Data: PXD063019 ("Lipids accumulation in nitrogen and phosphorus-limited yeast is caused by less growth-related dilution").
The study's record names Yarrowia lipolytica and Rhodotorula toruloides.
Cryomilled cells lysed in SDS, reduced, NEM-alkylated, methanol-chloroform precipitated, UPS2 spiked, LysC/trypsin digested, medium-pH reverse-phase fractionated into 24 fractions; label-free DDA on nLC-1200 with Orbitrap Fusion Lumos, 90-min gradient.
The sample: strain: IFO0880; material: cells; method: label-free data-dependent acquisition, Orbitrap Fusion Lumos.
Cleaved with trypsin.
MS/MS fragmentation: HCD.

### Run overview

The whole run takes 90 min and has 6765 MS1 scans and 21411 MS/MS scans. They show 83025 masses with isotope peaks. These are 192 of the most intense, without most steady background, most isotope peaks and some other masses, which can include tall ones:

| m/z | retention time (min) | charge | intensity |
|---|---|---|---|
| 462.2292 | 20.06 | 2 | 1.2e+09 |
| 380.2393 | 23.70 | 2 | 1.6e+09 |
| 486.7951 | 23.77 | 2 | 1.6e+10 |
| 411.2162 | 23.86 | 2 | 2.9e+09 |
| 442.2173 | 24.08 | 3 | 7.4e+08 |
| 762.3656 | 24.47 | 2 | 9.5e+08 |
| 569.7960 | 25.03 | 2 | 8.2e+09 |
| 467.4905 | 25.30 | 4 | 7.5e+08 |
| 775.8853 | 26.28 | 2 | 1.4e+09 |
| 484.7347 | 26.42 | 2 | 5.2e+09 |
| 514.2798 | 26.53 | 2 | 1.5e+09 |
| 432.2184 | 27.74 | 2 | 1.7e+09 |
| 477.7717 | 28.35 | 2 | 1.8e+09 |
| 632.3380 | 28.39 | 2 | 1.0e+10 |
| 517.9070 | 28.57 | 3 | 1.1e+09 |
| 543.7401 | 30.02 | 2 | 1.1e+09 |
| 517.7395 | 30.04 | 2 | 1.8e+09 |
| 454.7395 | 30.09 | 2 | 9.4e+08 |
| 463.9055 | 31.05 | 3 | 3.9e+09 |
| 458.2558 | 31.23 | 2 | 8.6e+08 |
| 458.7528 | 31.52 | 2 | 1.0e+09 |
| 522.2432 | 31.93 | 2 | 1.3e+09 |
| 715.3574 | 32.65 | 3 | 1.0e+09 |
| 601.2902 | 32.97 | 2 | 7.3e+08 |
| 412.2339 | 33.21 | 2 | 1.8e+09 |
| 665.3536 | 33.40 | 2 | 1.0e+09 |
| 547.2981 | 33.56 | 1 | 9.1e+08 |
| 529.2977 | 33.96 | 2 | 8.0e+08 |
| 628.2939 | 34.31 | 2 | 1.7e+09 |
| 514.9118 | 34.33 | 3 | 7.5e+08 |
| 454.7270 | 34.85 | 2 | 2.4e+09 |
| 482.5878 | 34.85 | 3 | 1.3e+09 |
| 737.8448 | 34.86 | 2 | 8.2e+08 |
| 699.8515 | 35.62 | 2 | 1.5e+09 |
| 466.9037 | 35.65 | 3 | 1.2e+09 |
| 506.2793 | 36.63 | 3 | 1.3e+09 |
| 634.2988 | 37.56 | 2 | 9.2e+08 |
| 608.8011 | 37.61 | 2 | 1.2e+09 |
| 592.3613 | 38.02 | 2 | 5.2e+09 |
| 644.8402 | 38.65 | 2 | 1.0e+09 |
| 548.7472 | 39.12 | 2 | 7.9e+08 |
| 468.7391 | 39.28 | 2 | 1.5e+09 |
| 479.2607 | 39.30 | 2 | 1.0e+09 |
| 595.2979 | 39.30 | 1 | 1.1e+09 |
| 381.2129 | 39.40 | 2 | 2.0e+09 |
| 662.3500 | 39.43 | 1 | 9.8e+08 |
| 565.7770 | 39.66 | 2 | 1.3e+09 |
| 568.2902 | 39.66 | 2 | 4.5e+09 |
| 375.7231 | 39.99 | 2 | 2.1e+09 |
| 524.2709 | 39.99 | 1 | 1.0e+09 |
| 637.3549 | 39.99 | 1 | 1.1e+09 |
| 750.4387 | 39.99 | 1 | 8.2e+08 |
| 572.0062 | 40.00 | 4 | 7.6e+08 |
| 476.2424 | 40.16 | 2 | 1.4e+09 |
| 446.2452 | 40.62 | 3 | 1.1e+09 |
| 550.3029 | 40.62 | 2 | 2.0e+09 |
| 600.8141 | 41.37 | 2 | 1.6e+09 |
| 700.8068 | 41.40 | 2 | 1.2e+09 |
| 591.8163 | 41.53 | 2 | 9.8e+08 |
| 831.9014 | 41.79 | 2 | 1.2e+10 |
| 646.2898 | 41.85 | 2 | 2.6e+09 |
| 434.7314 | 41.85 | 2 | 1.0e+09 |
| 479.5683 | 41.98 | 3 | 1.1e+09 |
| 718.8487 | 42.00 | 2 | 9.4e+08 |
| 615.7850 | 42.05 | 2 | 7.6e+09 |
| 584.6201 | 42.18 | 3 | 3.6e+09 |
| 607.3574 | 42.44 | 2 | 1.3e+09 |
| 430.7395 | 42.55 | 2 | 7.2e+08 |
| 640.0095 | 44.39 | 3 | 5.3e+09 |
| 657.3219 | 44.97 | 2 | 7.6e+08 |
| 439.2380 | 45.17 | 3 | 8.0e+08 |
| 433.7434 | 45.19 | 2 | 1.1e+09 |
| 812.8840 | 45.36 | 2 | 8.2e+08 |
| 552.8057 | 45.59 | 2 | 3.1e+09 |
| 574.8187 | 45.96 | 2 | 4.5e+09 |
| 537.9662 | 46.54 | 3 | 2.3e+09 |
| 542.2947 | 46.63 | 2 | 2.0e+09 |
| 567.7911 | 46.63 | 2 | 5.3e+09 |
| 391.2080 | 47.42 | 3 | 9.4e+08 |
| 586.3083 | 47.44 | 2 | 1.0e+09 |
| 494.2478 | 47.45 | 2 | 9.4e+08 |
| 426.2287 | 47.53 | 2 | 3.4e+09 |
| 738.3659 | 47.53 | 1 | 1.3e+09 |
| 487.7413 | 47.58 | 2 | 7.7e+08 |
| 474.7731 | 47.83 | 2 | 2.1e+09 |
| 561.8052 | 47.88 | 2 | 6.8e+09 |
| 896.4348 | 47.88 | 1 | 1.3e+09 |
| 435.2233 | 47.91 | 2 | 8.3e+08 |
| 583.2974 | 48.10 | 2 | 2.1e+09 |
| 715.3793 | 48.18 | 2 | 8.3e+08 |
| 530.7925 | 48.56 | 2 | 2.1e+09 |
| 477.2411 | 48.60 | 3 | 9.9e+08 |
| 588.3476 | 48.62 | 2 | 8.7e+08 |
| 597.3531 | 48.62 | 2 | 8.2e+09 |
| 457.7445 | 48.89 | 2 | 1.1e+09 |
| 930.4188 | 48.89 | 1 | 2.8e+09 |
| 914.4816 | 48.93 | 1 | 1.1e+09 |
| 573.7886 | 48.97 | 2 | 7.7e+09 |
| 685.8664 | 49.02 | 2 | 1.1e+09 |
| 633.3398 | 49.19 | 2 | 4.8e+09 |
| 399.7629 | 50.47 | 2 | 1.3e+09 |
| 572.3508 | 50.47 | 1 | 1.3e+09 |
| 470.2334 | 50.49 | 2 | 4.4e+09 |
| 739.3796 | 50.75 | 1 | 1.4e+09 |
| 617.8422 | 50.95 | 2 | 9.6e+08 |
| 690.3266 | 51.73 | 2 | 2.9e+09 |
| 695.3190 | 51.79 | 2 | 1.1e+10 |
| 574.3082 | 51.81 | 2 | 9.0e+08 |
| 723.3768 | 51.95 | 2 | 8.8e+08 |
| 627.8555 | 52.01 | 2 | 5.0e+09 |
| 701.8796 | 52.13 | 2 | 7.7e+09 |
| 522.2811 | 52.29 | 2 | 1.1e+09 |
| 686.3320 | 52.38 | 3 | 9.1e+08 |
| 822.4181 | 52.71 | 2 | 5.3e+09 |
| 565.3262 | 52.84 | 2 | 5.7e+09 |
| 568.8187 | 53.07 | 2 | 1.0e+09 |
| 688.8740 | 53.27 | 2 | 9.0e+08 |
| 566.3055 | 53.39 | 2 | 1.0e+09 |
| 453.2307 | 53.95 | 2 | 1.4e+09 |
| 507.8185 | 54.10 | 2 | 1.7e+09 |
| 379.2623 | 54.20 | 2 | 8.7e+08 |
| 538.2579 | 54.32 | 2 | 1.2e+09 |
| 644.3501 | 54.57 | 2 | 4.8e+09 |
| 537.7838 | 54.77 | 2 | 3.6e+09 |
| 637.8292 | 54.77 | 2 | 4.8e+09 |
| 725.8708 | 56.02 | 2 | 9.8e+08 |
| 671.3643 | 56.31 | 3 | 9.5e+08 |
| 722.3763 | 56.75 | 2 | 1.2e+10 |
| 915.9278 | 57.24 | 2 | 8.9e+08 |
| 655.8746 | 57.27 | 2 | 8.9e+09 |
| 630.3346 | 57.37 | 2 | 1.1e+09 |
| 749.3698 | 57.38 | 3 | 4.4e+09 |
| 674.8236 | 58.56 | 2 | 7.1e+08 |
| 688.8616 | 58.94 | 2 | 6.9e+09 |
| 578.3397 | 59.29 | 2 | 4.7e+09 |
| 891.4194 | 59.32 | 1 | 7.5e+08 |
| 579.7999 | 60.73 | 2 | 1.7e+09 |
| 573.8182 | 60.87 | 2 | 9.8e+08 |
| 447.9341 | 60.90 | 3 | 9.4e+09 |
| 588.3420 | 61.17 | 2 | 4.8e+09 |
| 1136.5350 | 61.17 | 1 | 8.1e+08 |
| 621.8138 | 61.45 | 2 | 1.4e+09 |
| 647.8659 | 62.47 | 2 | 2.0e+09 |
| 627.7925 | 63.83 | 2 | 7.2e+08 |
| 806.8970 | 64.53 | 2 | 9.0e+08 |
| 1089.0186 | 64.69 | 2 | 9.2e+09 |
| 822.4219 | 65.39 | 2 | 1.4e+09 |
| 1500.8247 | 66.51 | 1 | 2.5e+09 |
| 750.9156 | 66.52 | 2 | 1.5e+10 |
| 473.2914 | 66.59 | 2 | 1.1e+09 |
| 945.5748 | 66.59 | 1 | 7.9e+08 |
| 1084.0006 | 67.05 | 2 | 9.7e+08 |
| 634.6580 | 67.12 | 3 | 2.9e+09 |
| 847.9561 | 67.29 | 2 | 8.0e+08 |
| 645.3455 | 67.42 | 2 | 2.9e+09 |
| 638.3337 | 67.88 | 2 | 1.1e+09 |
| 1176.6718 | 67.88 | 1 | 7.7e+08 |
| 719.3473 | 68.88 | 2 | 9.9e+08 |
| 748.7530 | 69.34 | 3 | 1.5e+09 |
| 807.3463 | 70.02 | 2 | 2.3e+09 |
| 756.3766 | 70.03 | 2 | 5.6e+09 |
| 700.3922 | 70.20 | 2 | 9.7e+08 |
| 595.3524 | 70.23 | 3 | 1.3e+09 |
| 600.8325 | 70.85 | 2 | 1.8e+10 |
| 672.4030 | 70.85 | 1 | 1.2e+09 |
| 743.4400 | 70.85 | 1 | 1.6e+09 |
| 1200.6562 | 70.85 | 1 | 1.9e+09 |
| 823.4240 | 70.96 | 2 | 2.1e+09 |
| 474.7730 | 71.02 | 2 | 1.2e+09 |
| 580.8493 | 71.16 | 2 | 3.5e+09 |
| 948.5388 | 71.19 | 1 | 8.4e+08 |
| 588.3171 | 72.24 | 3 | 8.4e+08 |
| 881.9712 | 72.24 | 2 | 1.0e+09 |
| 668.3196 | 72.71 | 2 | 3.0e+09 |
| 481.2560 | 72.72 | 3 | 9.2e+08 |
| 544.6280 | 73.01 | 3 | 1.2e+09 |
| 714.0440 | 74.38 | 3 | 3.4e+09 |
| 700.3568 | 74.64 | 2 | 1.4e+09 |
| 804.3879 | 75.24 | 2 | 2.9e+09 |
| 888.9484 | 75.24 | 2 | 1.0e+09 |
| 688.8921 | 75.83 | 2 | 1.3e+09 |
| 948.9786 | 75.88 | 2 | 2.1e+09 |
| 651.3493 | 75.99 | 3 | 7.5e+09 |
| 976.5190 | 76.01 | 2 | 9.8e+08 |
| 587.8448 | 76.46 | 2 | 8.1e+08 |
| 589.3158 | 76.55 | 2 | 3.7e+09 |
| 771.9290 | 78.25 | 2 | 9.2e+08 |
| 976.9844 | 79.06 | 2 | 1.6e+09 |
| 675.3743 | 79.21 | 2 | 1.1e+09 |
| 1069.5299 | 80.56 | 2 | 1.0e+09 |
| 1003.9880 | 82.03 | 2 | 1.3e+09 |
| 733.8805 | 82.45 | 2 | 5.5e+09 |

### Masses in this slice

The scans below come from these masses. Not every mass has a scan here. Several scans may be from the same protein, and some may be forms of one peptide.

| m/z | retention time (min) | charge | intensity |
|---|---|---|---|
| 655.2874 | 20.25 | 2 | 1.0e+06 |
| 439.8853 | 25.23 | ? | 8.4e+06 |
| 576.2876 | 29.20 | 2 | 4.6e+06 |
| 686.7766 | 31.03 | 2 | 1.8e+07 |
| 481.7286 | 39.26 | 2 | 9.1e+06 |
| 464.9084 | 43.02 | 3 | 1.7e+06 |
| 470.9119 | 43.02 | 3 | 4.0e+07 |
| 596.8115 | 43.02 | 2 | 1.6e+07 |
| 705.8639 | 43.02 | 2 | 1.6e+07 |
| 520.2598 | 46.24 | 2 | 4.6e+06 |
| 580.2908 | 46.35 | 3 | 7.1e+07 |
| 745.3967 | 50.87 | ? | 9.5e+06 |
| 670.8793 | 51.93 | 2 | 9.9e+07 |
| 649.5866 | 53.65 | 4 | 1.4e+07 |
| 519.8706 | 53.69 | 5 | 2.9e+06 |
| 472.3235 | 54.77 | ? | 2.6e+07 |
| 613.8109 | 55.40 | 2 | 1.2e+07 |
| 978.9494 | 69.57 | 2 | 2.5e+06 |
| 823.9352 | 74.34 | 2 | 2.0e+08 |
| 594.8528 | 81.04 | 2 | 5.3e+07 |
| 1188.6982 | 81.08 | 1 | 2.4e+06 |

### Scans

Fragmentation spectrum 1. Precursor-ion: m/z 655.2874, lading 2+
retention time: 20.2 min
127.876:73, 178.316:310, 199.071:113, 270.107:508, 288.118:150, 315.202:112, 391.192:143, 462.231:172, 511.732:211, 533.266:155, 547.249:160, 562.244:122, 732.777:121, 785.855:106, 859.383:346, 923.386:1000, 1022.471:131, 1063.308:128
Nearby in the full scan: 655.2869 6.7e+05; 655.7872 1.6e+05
Peptide: DTAVGDM(ox)AAASER
Match probability: 0.99
From: BY PROTMAP: gi|472587984|gb|EMS25480.1| Exocyst complex, component Exoc1 [Rhodosporidium toruloides NP11] gi|647401513|emb|CDR47803.1| RHTO0S15e02168g1_1 [Rhodosporidium toruloides] (FGENESH: predicted gene_7.444, A0A0K3CGY4)
Fragment assignments: b2-H2O = 199.07; b3-H2O = 270.11; b3 = 288.12; y3 = 391.19; y4 = 462.23; y10++ = 511.73; y5 = 533.27; y11++ = 547.25; y9-CH4SO = 859.38; y9 = 923.39

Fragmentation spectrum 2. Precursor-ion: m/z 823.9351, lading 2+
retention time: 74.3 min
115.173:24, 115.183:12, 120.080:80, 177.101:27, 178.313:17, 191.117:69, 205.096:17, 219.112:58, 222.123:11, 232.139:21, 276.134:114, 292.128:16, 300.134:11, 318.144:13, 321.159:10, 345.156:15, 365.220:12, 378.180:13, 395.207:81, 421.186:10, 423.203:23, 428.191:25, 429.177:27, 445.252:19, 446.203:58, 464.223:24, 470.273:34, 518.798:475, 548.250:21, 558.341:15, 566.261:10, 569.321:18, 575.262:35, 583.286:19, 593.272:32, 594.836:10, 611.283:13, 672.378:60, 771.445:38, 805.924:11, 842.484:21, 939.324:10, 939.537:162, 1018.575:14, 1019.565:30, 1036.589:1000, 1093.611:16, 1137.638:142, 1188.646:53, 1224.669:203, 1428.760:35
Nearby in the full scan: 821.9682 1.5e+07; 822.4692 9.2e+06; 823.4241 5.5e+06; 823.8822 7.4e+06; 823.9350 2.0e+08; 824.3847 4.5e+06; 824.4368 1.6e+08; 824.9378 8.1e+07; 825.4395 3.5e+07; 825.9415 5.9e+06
Peptide: AFGFSTPPAVNINVGR
Match probability: 0.99
From: ATP-dependent RNA helicase (RHTO0S_02e02652g, A0A061AME2)
Fragment assignments: imm F = 120.08; int FG-CO = 177.10; a2 = 191.12; int FG = 205.10; b2 = 219.11; y2 = 232.14; b3 = 276.13; int GFS = 292.13; int PPAV = 365.22; a4 = 395.21; b4 = 423.20; y4 = 445.25; y9++ = 470.27; y10++ = 518.80; y5 = 558.34; y11++ = 569.32; a6 = 583.29; b6-H2O = 593.27; b6 = 611.28; y6 = 672.38; y7 = 771.45; y8 = 842.48; y9 = 939.54; y10-NH3 = 1019.57; y10 = 1036.59; y11 = 1137.64; y12 = 1224.67; y14 = 1428.76

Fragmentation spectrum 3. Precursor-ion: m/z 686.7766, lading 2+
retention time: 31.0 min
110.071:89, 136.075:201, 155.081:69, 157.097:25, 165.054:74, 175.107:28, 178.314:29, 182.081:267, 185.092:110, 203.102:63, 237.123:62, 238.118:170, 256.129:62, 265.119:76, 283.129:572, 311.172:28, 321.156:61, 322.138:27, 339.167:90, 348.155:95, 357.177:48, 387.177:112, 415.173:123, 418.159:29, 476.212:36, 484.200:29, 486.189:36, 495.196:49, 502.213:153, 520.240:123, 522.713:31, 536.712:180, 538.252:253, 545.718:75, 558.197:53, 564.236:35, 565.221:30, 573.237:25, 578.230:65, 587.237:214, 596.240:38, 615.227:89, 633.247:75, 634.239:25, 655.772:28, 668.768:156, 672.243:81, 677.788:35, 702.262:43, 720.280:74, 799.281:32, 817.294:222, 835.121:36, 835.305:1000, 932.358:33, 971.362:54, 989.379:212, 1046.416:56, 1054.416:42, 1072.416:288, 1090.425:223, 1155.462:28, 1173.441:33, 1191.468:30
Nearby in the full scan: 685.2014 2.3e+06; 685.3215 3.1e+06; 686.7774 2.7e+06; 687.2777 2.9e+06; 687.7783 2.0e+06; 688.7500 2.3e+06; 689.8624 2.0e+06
Peptide: YGGHSMSDPGTTY
Match probability: 0.99
From: Pyruvate dehydrogenase E1 component subunit alpha (RHTO0S_18e00540g, A0A061BKJ2)
Fragment assignments: imm H = 110.07; imm Y = 136.08; int PG = 155.08; int TT-CO = 175.11; y1 = 182.08; int TT-H2O = 185.09; int TT = 203.10; int PGT-H2O = 238.12; int PGT = 256.13; y2-H2O = 265.12; y2 = 283.13; int PGTT = 357.18; a4 = 387.18; b4 = 415.17; b8++ = 418.16; b5-H2O = 484.20; b10-H2O++ = 486.19; b10++ = 495.20; b5 = 502.21; y5-H2O = 520.24; b11-H2O++ = 536.71; y5 = 538.25; b11++ = 545.72; b12-H2O++ = 587.24; b12++ = 596.24; b6-H2O = 615.23; b6 = 633.25; b7-H2O = 702.26; b7 = 720.28; b8-H2O = 817.29; b8 = 835.31; b9 = 932.36; b10-H2O = 971.36; b10 = 989.38; b11-H2O = 1072.42; b11 = 1090.43; b12 = 1191.47

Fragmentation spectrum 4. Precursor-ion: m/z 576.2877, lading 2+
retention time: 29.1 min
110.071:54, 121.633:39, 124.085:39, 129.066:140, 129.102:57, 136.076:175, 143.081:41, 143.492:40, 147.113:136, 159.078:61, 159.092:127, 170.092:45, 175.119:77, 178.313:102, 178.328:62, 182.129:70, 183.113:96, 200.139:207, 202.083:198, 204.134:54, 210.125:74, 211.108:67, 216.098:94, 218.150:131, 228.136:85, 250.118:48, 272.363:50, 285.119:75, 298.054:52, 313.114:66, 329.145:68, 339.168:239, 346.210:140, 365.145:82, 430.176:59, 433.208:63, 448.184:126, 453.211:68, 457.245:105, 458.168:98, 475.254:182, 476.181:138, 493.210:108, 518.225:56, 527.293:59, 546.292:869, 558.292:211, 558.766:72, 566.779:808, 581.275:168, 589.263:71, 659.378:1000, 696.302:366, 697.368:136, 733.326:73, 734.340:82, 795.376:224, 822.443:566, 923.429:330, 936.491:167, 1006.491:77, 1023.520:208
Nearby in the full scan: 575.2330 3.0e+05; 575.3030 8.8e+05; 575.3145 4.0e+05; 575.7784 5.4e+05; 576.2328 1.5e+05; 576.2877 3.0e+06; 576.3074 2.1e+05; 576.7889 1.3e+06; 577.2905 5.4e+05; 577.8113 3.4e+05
Peptide: GASNYLAEQAK
Match probability: 0.99
From: BY PROTMAP: gi|472587984|gb|EMS25480.1| Exocyst complex, component Exoc1 [Rhodosporidium toruloides NP11] gi|647401513|emb|CDR47803.1| RHTO0S15e02168g1_1 [Rhodosporidium toruloides] (FGENESH: predicted gene_7.444, A0A0K3CGY4)
Fragment assignments: b2 = 129.07; y1-H2O = 129.10; imm Y = 136.08; y1 = 147.11; int AS = 159.08; y2-H2O = 200.14; int SN = 202.08; b3 = 216.10; y2 = 218.15; b4-NH3 = 313.11; int AEQ = 329.15; y3 = 346.21; y4-H2O = 457.25; y4 = 475.25; b5-NH3 = 476.18; b5 = 493.21; y5 = 546.29; b6-NH3 = 589.26; y6 = 659.38; y7 = 822.44; y8 = 936.49; y9-NH3 = 1006.49; y9 = 1023.52

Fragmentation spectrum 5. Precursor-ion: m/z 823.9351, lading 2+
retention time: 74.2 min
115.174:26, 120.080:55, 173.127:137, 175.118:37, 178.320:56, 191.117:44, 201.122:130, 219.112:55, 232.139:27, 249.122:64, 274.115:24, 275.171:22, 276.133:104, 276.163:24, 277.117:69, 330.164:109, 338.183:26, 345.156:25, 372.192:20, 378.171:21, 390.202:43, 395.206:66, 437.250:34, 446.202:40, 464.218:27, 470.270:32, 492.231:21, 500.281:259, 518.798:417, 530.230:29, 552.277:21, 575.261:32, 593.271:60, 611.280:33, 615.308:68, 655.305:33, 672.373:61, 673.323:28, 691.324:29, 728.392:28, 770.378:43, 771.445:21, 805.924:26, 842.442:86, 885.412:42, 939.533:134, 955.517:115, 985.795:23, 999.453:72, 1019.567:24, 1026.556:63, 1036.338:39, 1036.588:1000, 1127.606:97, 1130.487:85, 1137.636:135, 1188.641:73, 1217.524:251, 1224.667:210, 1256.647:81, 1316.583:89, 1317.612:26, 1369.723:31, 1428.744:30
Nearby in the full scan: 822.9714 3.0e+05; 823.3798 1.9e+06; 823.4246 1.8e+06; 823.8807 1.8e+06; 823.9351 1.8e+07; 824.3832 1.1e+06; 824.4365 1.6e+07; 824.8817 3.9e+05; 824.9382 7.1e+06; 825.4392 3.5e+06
The same precursor as scan 2 and at about the same time. Recurring here: scan 2's y7, y9, y9++, y10, y10++, y11, y12 and y14.
Peptide: AFGFSTPPAVNINVGR
Match probability: 0.99
From: ATP-dependent RNA helicase (RHTO0S_02e02652g, A0A061AME2)
Fragment assignments: imm F = 120.08; y1 = 175.12; a2 = 191.12; b2 = 219.11; y2 = 232.14; b3 = 276.13; y9++ = 470.27; y10++ = 518.80; b6-H2O = 593.27; b6 = 611.28; y6 = 672.37; y7 = 771.45; y9 = 939.53; y10-NH3 = 1019.57; y10 = 1036.59; y11 = 1137.64; y12 = 1224.67; y14 = 1428.74
Probably co-isolated: EFLETALNIDPQQK/2 at m/z 823.42, with y2 = 275.17; b2 = 277.12; b3 = 390.20; y4 = 500.28; y5 = 615.31; b6 = 691.32; y6 = 728.39; y8 = 955.52; y9 = 1026.56; y10 = 1127.61; y11 = 1256.65; y12 = 1369.72

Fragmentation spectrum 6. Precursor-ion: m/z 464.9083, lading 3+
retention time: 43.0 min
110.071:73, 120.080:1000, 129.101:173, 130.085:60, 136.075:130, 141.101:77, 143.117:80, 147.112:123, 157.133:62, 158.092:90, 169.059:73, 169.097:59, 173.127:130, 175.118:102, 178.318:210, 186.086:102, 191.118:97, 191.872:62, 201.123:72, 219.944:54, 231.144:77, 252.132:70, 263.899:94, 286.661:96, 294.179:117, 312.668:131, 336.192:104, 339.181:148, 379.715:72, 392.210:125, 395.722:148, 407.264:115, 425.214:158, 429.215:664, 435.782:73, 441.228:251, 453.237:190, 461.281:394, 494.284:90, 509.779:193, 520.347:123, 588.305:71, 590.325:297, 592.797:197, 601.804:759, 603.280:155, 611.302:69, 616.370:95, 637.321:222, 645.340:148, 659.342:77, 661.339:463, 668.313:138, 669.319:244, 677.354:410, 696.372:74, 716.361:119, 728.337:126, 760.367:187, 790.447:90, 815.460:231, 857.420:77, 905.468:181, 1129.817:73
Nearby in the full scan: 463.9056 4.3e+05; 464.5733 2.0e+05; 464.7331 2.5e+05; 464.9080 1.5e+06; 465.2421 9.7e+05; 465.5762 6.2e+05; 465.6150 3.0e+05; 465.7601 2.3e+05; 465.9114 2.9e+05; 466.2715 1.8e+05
Peptide: AFSS(-h2o)LDLSEGTRK
Match probability: 0.45
Also possible: AFS(-h2o)SLDLSEGTRK (confidence 0.45)
Positional isomers that this scan does not fully resolve.
From: ATP-dependent RNA helicase (RHTO0S_02e02652g, A0A061AME2)
Fragment assignments for the leading candidate: imm F = 120.08; y1-H2O = 129.10; y1-NH3 = 130.09; y1 = 147.11; int LS-CO = 173.13; a2 = 191.12; int LS = 201.12; y4++ = 231.14; y5-H2O++ = 286.66; y6++ = 339.18; y7++ = 395.72; y12+++ = 441.23; y8++ = 453.24; y4 = 461.28; y9++ = 509.78; y5 = 590.33; b6 = 603.28; y6-H2O = 659.34; y12++ = 661.34; y6 = 677.35; b7 = 716.36; y7 = 790.45; y8 = 905.47

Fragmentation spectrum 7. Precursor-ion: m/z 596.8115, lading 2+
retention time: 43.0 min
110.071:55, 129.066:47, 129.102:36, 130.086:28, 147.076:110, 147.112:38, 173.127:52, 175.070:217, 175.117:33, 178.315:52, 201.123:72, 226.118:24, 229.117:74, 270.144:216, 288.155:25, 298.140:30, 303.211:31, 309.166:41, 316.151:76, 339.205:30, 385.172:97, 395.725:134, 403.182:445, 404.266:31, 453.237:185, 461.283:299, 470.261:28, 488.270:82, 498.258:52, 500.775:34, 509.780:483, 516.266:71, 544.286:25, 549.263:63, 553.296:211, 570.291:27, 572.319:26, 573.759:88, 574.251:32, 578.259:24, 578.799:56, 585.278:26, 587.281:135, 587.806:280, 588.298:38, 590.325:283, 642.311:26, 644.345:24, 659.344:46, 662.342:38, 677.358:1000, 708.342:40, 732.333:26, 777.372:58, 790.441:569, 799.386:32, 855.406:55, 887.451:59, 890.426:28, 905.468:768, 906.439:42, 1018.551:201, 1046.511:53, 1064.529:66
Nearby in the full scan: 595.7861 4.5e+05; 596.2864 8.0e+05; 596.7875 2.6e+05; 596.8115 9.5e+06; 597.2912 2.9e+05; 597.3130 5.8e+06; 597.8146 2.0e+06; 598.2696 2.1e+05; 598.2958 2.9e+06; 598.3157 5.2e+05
Peptide: SSLDLSEGTRK
Match probability: 0.99
From: ATP-dependent RNA helicase (RHTO0S_02e02652g, A0A061AME2)
Fragment assignments: y1-H2O = 129.10; y1-NH3 = 130.09; a2 = 147.08; y1 = 147.11; int SL-CO = 173.13; b2 = 175.07; int SL = 201.12; int LD = 229.12; b3-H2O = 270.14; b3 = 288.16; int SLD-H2O = 298.14; y2 = 303.21; int SLD = 316.15; b4-H2O = 385.17; y7++ = 395.73; b4 = 403.18; y8++ = 453.24; y4 = 461.28; a5 = 488.27; b5-H2O = 498.26; y9-H2O++ = 500.78; y9++ = 509.78; b5 = 516.27; y10-H2O++ = 544.29; y10++ = 553.30; y5-H2O = 572.32; parent-H2O++ = 587.81; parent-NH3++ = 588.30; y5 = 590.33; y6-H2O = 659.34; y6 = 677.36; y7 = 790.44; y8-H2O = 887.45; y8 = 905.47; y9 = 1018.55; b10 = 1046.51

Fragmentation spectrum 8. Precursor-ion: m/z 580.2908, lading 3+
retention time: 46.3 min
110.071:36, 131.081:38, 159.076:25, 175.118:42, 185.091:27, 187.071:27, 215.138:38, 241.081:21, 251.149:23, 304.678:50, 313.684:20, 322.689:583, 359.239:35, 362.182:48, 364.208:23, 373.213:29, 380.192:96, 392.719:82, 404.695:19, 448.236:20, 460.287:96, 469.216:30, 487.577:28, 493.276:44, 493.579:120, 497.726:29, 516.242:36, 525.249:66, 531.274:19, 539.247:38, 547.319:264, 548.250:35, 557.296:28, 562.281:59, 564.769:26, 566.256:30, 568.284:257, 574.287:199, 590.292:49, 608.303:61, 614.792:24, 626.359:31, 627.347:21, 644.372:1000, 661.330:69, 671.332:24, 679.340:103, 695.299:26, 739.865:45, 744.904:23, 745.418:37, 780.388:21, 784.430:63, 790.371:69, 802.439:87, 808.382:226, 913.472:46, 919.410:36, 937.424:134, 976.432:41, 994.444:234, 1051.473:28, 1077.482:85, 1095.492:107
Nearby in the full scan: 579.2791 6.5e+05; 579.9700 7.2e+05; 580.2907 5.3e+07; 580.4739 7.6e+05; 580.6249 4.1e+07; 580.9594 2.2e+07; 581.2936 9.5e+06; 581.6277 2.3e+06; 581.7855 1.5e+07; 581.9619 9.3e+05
Peptide: EIHLDAEEGTPSTAIR
Match probability: 0.99
From: cyclin-dependent kinase (FGENESH: predicted gene_8.398, A0A0K3CJ54)
Fragment assignments: imm H = 110.07; int GT-CO = 131.08; int GT = 159.08; y1 = 175.12; int PS = 185.09; int DA = 187.07; a2 = 215.14; int IH = 251.15; y6-H2O++ = 313.68; y6++ = 322.69; y3 = 359.24; b3-H2O = 362.18; y7-H2O++ = 364.21; y7++ = 373.21; b3 = 380.19; y8-H2O++ = 392.72; b7++ = 404.70; y4 = 460.29; b8++ = 469.22; b4 = 493.28; b9++ = 497.73; b10-H2O++ = 539.25; y5 = 547.32; b10++ = 548.25; parent-H2O+++ = 574.29; b5-H2O = 590.29; b5 = 608.30; y12-H2O++ = 614.79; y6-H2O = 626.36; y6-NH3 = 627.35; y6 = 644.37; b6-H2O = 661.33; y13-H2O++ = 671.33; b6 = 679.34; y14-H2O++ = 739.87; y7 = 745.42; a7 = 780.39; y8-H2O = 784.43; b7-H2O = 790.37; y8 = 802.44; b7 = 808.38; y9-H2O = 913.47; b8-H2O = 919.41; b8 = 937.42; b9-H2O = 976.43; b9 = 994.44; b10-H2O = 1077.48; b10 = 1095.49

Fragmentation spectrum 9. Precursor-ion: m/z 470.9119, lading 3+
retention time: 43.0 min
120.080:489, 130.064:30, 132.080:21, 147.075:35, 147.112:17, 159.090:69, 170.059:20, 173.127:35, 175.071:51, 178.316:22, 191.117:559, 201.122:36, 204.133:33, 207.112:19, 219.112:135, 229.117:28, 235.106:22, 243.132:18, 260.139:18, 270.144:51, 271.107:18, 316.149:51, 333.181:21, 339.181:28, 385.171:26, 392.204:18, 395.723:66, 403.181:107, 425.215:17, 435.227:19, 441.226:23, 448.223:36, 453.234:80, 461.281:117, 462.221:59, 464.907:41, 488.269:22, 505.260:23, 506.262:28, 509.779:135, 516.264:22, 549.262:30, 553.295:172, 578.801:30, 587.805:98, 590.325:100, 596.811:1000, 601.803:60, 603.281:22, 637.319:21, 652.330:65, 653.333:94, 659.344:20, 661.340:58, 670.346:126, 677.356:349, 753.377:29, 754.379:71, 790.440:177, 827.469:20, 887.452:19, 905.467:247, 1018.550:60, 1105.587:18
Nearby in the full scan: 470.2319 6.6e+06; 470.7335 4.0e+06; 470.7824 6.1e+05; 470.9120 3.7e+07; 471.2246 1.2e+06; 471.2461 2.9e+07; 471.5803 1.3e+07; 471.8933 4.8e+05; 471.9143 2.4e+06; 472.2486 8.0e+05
Relative to scan 7, the neutral mass is about 218.11 Da heavier. The two peak together, so the shorter may have broken off the longer in the ion source. The peaks in common include scan 7's y6, y7, y7++, y8, y8++, y9, y9++ and y10++. Shifted by that mass: that scan's b3 to 506.26 (b5 here).
Peptide: AFSSLDLSEGTRK
Match probability: 0.99
From: ATP-dependent RNA helicase (RHTO0S_02e02652g, A0A061AME2)
Fragment assignments: imm F = 120.08; int SS-CO = 147.08; y1 = 147.11; int SL-CO = 173.13; int SS = 175.07; a2 = 191.12; int SL = 201.12; int FS-CO = 207.11; b2 = 219.11; int LD = 229.12; int FS = 235.11; int SLD = 316.15; y6++ = 339.18; y7++ = 395.72; int SSLD = 403.18; y8++ = 453.23; y4 = 461.28; parent-H2O+++ = 464.91; b5 = 506.26; y9++ = 509.78; y10++ = 553.30; y11-H2O++ = 587.81; y5 = 590.33; y11++ = 596.81; b6-H2O = 603.28; y6-H2O = 659.34; y12-H2O++ = 661.34; y12++ = 670.35; y6 = 677.36; y7 = 790.44; y8-H2O = 887.45; y8 = 905.47; y9 = 1018.55; y10 = 1105.59

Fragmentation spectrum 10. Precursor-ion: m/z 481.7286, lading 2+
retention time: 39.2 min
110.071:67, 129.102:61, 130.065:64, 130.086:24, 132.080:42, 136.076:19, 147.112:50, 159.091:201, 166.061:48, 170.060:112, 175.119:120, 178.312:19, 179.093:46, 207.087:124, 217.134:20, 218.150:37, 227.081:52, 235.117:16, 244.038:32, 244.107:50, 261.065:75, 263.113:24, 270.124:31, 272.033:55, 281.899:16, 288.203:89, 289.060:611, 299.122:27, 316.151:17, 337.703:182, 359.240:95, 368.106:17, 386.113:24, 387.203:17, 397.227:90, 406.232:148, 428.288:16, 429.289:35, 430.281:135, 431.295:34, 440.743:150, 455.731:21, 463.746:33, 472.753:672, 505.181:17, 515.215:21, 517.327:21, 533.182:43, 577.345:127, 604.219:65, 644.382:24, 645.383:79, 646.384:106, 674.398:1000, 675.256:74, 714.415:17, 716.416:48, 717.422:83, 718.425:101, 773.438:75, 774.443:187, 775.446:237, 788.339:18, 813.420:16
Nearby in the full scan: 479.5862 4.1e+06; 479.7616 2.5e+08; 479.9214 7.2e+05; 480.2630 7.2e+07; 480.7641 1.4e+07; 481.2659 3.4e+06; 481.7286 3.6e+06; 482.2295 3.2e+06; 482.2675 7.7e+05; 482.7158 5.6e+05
Peptide: C(triox)HPFAALR
Match probability: 0.90
From: Pyruvate dehydrogenase E1 component subunit alpha (RHTO0S_18e00540g, A0A061BKJ2)
Fragment assignments: imm H = 110.07; y1 = 175.12; int HP = 235.12; a2 = 261.07; y2 = 288.20; b2 = 289.06; y6++ = 337.70; y3 = 359.24; b3-H2O = 368.11; b3 = 386.11; int PFAA = 387.20; y7++ = 406.23; y4 = 430.28; b4 = 533.18; y5 = 577.35; b5 = 604.22; y6 = 674.40; b6 = 675.26; b7 = 788.34

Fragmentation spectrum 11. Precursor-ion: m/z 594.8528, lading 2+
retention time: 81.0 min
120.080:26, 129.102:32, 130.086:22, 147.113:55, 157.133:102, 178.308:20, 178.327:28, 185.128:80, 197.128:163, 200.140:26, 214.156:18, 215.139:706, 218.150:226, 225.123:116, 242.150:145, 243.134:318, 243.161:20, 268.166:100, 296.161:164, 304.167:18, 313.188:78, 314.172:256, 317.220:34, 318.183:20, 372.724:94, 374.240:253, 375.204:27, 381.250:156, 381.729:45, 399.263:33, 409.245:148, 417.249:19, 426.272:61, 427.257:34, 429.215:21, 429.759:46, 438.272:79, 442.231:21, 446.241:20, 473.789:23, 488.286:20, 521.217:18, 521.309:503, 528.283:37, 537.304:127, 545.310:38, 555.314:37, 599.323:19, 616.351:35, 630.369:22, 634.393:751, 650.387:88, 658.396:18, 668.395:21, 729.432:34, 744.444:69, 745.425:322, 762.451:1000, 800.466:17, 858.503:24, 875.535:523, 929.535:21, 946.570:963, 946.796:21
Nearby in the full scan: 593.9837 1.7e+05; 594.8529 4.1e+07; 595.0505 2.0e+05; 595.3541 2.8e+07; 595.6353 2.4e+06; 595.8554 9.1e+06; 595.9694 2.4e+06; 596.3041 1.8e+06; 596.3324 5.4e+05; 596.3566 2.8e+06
Peptide: ELALQIFGVAK
Match probability: 0.99
From: ATP-dependent RNA helicase (RHTO0S_02e02652g, A0A061AME2)
Fragment assignments: imm F = 120.08; y1-H2O = 129.10; y1-NH3 = 130.09; y1 = 147.11; int LA-CO = 157.13; int LA = 185.13; y2-H2O = 200.14; int LQ-CO = 214.16; a2 = 215.14; y2 = 218.15; b2-H2O = 225.12; int LQ = 242.15; b2 = 243.13; b3-H2O = 296.16; int FGV = 304.17; int ALQ = 313.19; b3 = 314.17; y3 = 317.22; int IFG = 318.18; y4 = 374.24; int FGVA = 375.20; y7++ = 381.73; a4 = 399.26; b4-H2O = 409.25; int IFGV = 417.25; int LALQ = 426.27; b4 = 427.26; y8-NH3++ = 429.76; y8++ = 438.27; int QIFG = 446.24; y9++ = 473.79; y5 = 521.31; b5-H2O = 537.30; b5 = 555.31; y6 = 634.39; b6-H2O = 650.39; b6 = 668.40; y7-NH3 = 745.43; y7 = 762.45; y8-NH3 = 858.50; y8 = 875.54; y9 = 946.57

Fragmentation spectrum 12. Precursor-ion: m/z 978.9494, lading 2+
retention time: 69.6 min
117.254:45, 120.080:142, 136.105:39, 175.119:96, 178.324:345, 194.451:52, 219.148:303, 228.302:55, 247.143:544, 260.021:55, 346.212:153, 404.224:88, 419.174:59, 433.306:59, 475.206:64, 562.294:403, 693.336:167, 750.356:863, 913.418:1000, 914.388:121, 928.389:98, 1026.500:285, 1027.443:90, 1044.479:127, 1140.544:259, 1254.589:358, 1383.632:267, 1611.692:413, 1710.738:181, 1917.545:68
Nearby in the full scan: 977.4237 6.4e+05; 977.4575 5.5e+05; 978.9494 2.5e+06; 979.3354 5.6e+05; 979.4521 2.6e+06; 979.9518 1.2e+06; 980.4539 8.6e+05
Peptide: VFVC(nem)ENNLYGMGTSAAR
Match probability: 0.99
From: Pyruvate dehydrogenase E1 component subunit alpha (RHTO0S_18e00540g, A0A061BKJ2)
Fragment assignments: imm F = 120.08; y1 = 175.12; a2 = 219.15; b2 = 247.14; b3 = 346.21; y4 = 404.22; y6 = 562.29; y7 = 693.34; y8 = 750.36; y9 = 913.42; y10 = 1026.50; b8 = 1044.48; y11 = 1140.54; y12 = 1254.59; y13 = 1383.63; y14 = 1611.69

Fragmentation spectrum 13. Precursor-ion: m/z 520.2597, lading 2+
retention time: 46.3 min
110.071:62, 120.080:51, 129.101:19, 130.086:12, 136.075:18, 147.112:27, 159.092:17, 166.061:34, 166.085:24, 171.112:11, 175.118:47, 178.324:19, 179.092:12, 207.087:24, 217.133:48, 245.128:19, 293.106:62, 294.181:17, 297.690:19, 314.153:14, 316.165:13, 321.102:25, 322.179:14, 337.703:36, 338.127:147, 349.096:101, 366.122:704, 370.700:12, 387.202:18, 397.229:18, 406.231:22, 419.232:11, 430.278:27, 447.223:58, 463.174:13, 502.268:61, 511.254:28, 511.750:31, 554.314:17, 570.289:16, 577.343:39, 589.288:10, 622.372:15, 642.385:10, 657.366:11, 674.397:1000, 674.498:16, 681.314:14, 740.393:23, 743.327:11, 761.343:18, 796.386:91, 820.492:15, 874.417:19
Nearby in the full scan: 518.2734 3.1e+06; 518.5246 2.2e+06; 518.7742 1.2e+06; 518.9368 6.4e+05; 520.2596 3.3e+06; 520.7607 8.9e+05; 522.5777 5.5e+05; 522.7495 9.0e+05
Against scan 10, this peptide measures about 77.06 Da heavier. Shared peaks include scan 10's y1, y4, y5, y6, y6++ and y7++. Moved by the same mass: scan 10's b2 to 366.12, b3 to 463.17.
Peptide: C(nem)HPFAALR
Match probability: 0.98
From: Pyruvate dehydrogenase E1 component subunit alpha (RHTO0S_18e00540g, A0A061BKJ2)
Fragment assignments: imm H = 110.07; imm F = 120.08; y1 = 175.12; int PF-CO = 217.13; int PF = 245.13; int PFA = 316.17; y6++ = 337.70; a2 = 338.13; b2 = 366.12; int PFAA = 387.20; y7++ = 406.23; y4 = 430.28; b3 = 463.17; parent-H2O++ = 511.25; parent-NH3++ = 511.75; y5 = 577.34; y6-NH3 = 657.37; y6 = 674.40

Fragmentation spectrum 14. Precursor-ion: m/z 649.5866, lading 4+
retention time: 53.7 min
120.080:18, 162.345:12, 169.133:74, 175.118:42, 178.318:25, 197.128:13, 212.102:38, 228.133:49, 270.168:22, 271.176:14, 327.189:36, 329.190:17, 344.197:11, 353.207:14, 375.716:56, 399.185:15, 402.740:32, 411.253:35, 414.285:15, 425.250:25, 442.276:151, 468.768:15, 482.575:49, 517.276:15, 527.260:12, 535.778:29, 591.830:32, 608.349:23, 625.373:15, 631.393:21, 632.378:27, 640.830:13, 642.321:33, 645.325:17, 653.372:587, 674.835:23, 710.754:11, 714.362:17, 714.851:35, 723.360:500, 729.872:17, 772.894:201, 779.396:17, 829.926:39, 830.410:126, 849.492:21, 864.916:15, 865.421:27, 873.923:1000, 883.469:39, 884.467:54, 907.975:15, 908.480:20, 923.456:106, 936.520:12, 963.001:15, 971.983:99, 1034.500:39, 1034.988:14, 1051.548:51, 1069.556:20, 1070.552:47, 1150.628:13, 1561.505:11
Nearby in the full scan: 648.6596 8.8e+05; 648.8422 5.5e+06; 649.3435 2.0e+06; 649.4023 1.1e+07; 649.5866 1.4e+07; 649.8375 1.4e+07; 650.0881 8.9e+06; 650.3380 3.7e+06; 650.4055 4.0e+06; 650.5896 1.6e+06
Peptide: RTALPNPVSDVPSTEFESTVHRR
Match probability: 0.99
From: U3 small nucleolar RNA-associated protein 4 (FGENESH: predicted gene_1.695, A0A0K3C5A3)
Fragment assignments: imm F = 120.08; int PV-CO = 169.13; y1 = 175.12; int PV = 197.13; int PN = 212.10; b5++ = 270.17; b6++ = 327.19; b3 = 329.19; b7++ = 375.72; int PVSD = 399.19; a4 = 414.29; b8++ = 425.25; b4 = 442.28; b9++ = 468.77; y12+++ = 482.58; b10-H2O++ = 517.28; a6 = 625.37; parent-NH3++++ = 645.33; b6 = 653.37; y11++ = 674.84; y12-NH3++ = 714.85; y12++ = 723.36; y13++ = 772.89; y14++ = 830.41; b8 = 849.49; y15-H2O++ = 864.92; y15-H2O++ isotope = 865.42; y15++ = 873.92; y7 = 884.47; y16++ = 923.46; b9 = 936.52; y17++ = 971.98; b10 = 1051.55; b11 = 1150.63

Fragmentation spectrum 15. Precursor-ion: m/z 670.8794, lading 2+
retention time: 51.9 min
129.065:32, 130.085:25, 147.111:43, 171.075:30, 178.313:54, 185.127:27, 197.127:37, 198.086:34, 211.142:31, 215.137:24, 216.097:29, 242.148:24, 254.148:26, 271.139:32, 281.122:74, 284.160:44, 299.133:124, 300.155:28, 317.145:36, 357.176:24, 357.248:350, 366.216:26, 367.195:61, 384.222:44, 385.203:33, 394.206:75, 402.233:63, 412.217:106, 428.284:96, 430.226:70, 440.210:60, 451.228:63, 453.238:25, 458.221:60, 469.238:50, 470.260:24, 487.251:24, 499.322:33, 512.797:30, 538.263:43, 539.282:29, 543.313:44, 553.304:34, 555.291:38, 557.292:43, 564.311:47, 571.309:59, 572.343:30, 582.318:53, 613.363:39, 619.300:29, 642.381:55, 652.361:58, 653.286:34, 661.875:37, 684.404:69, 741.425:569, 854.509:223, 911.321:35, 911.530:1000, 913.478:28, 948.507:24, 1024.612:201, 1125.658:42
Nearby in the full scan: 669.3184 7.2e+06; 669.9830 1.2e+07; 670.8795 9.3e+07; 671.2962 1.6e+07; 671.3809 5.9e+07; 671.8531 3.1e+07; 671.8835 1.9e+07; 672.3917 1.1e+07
Peptide: AGSTLGLGANAAPLK
Match probability: 0.99
From: U3 small nucleolar RNA-associated protein 4 (FGENESH: predicted gene_1.695, A0A0K3C5A3)
Fragment assignments: b2 = 129.07; y1-NH3 = 130.09; y1 = 147.11; int TL-H2O = 197.13; b3-H2O = 198.09; int PL = 211.14; int TL = 215.14; b3 = 216.10; int LGA = 242.15; b4-H2O = 299.13; b4 = 317.15; y3 = 357.25; a5 = 402.23; b5-H2O = 412.22; y4 = 428.28; b5 = 430.23; b6-H2O = 469.24; b6 = 487.25; y5 = 499.32; b7-H2O = 582.32; y6 = 613.36; parent-H2O++ = 661.88; y7 = 684.40; y8 = 741.43; y9 = 854.51; y10 = 911.53; b11 = 913.48; y11 = 1024.61; y12 = 1125.66

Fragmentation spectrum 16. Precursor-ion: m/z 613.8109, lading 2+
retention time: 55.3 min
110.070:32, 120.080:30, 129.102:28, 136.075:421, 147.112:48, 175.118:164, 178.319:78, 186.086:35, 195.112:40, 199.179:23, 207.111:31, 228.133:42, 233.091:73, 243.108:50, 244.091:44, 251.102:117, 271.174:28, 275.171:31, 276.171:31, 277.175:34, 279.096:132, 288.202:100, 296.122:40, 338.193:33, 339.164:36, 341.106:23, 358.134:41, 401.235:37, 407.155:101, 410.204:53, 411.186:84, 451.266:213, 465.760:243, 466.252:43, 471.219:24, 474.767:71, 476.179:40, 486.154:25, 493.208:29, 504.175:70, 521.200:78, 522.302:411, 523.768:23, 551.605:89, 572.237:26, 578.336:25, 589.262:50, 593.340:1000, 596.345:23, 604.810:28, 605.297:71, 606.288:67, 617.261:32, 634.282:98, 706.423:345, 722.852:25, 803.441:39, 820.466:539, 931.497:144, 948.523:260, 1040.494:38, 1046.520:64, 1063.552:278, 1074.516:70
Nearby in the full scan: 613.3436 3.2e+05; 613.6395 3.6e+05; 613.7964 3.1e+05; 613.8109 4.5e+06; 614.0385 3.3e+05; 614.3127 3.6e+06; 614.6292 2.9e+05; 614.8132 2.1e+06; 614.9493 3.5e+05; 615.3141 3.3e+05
Peptide: YDQNLAAYIR
Match probability: 0.99
From: BY PROTMAP: gi|472587984|gb|EMS25480.1| Exocyst complex, component Exoc1 [Rhodosporidium toruloides NP11] gi|647401513|emb|CDR47803.1| RHTO0S15e02168g1_1 [Rhodosporidium toruloides] (FGENESH: predicted gene_7.444, A0A0K3CGY4)
Fragment assignments: imm Y = 136.08; y1 = 175.12; int NL = 228.13; int QN = 243.11; int DQ = 244.09; a2 = 251.10; y2-NH3 = 271.17; b2 = 279.10; y2 = 288.20; int DQN = 358.13; b3 = 407.16; y3 = 451.27; y8-NH3++ = 466.25; int DQNL = 471.22; y8++ = 474.77; b4-NH3 = 504.18; b4 = 521.20; y4 = 522.30; y9-NH3++ = 523.77; y5 = 593.34; parent-H2O++ = 604.81; parent-NH3++ = 605.30; a5 = 606.29; b5-NH3 = 617.26; b5 = 634.28; y6 = 706.42; y7-NH3 = 803.44; y7 = 820.47; y8-NH3 = 931.50; y8 = 948.52; y9-NH3 = 1046.52; y9 = 1063.55

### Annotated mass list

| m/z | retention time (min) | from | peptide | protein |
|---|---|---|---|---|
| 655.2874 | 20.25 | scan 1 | DTAVGDM(ox)AAASER | BY PROTMAP: gi|472587984|gb|EMS25480.1| Exocyst complex, component Exoc1 [Rhodosporidium toruloides NP11] gi|647401513|emb|CDR47803.1| RHTO0S15e02168g1_1 [Rhodosporidium toruloides] (A0A0K3CGY4) |
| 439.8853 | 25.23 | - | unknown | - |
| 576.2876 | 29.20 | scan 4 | GASNYLAEQAK | BY PROTMAP: gi|472587984|gb|EMS25480.1| Exocyst complex, component Exoc1 [Rhodosporidium toruloides NP11] gi|647401513|emb|CDR47803.1| RHTO0S15e02168g1_1 [Rhodosporidium toruloides] (A0A0K3CGY4) |
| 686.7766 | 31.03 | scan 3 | YGGHSMSDPGTTY | Pyruvate dehydrogenase E1 component subunit alpha (A0A061BKJ2) |
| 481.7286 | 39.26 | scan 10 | C(triox)HPFAALR | Pyruvate dehydrogenase E1 component subunit alpha (A0A061BKJ2) |
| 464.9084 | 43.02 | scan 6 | AFSS(-h2o)LDLSEGTRK (site uncertain) | ATP-dependent RNA helicase (A0A061AME2) |
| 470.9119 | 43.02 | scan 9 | AFSSLDLSEGTRK | ATP-dependent RNA helicase (A0A061AME2) |
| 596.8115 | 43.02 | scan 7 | SSLDLSEGTRK | ATP-dependent RNA helicase (A0A061AME2) |
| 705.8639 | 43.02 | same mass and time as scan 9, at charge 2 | AFSSLDLSEGTRK | ATP-dependent RNA helicase (A0A061AME2) |
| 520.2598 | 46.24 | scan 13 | C(nem)HPFAALR | Pyruvate dehydrogenase E1 component subunit alpha (A0A061BKJ2) |
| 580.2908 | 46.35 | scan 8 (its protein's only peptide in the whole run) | EIHLDAEEGTPSTAIR | cyclin-dependent kinase (A0A0K3CJ54) (rests on one peptide) |
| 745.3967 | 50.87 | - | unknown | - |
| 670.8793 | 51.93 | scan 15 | AGSTLGLGANAAPLK | U3 small nucleolar RNA-associated protein 4 (A0A0K3C5A3) |
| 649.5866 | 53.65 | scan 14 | RTALPNPVSDVPSTEFESTVHRR | U3 small nucleolar RNA-associated protein 4 (A0A0K3C5A3) |
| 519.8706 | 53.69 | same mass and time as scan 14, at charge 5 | RTALPNPVSDVPSTEFESTVHRR | U3 small nucleolar RNA-associated protein 4 (A0A0K3C5A3) |
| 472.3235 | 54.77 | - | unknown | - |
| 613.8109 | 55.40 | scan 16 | YDQNLAAYIR | BY PROTMAP: gi|472587984|gb|EMS25480.1| Exocyst complex, component Exoc1 [Rhodosporidium toruloides NP11] gi|647401513|emb|CDR47803.1| RHTO0S15e02168g1_1 [Rhodosporidium toruloides] (A0A0K3CGY4) |
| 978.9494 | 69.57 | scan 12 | VFVC(nem)ENNLYGMGTSAAR | Pyruvate dehydrogenase E1 component subunit alpha (A0A061BKJ2) |
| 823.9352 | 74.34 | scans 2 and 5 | AFGFSTPPAVNINVGR | ATP-dependent RNA helicase (A0A061AME2) |
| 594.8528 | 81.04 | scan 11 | ELALQIFGVAK | ATP-dependent RNA helicase (A0A061AME2) |
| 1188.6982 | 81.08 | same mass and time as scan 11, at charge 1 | ELALQIFGVAK | ATP-dependent RNA helicase (A0A061AME2) |

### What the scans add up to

- Scans 1, 4 and 16: 3 peptides of BY PROTMAP: gi|472587984|gb|EMS25480.1| Exocyst complex, component Exoc1 [Rhodosporidium toruloides NP11] gi|647401513|emb|CDR47803.1| RHTO0S15e02168g1_1 [Rhodosporidium toruloides] (FGENESH: predicted gene_7.444, A0A0K3CGY4). These scans cover residues 595-607, 811-821 and 1022-1031 of its 1164 residues.
- Scans 2, 5, 6, 7, 9 and 11: 4 peptides of ATP-dependent RNA helicase (RHTO0S_02e02652g, A0A061AME2). These scans cover residues 130-142, 212-222 and 562-577 of its 656 residues.
- Scans 3, 10, 12 and 13: 3 peptides of Pyruvate dehydrogenase E1 component subunit alpha (RHTO0S_18e00540g, A0A061BKJ2). These scans cover residues 129-136, 230-246 and 300-312 of its 429 residues.
- Scans 14 and 15: 2 peptides of U3 small nucleolar RNA-associated protein 4 (FGENESH: predicted gene_1.695, A0A0K3C5A3). These scans cover residues 486-508 and 553-567 of its 1025 residues.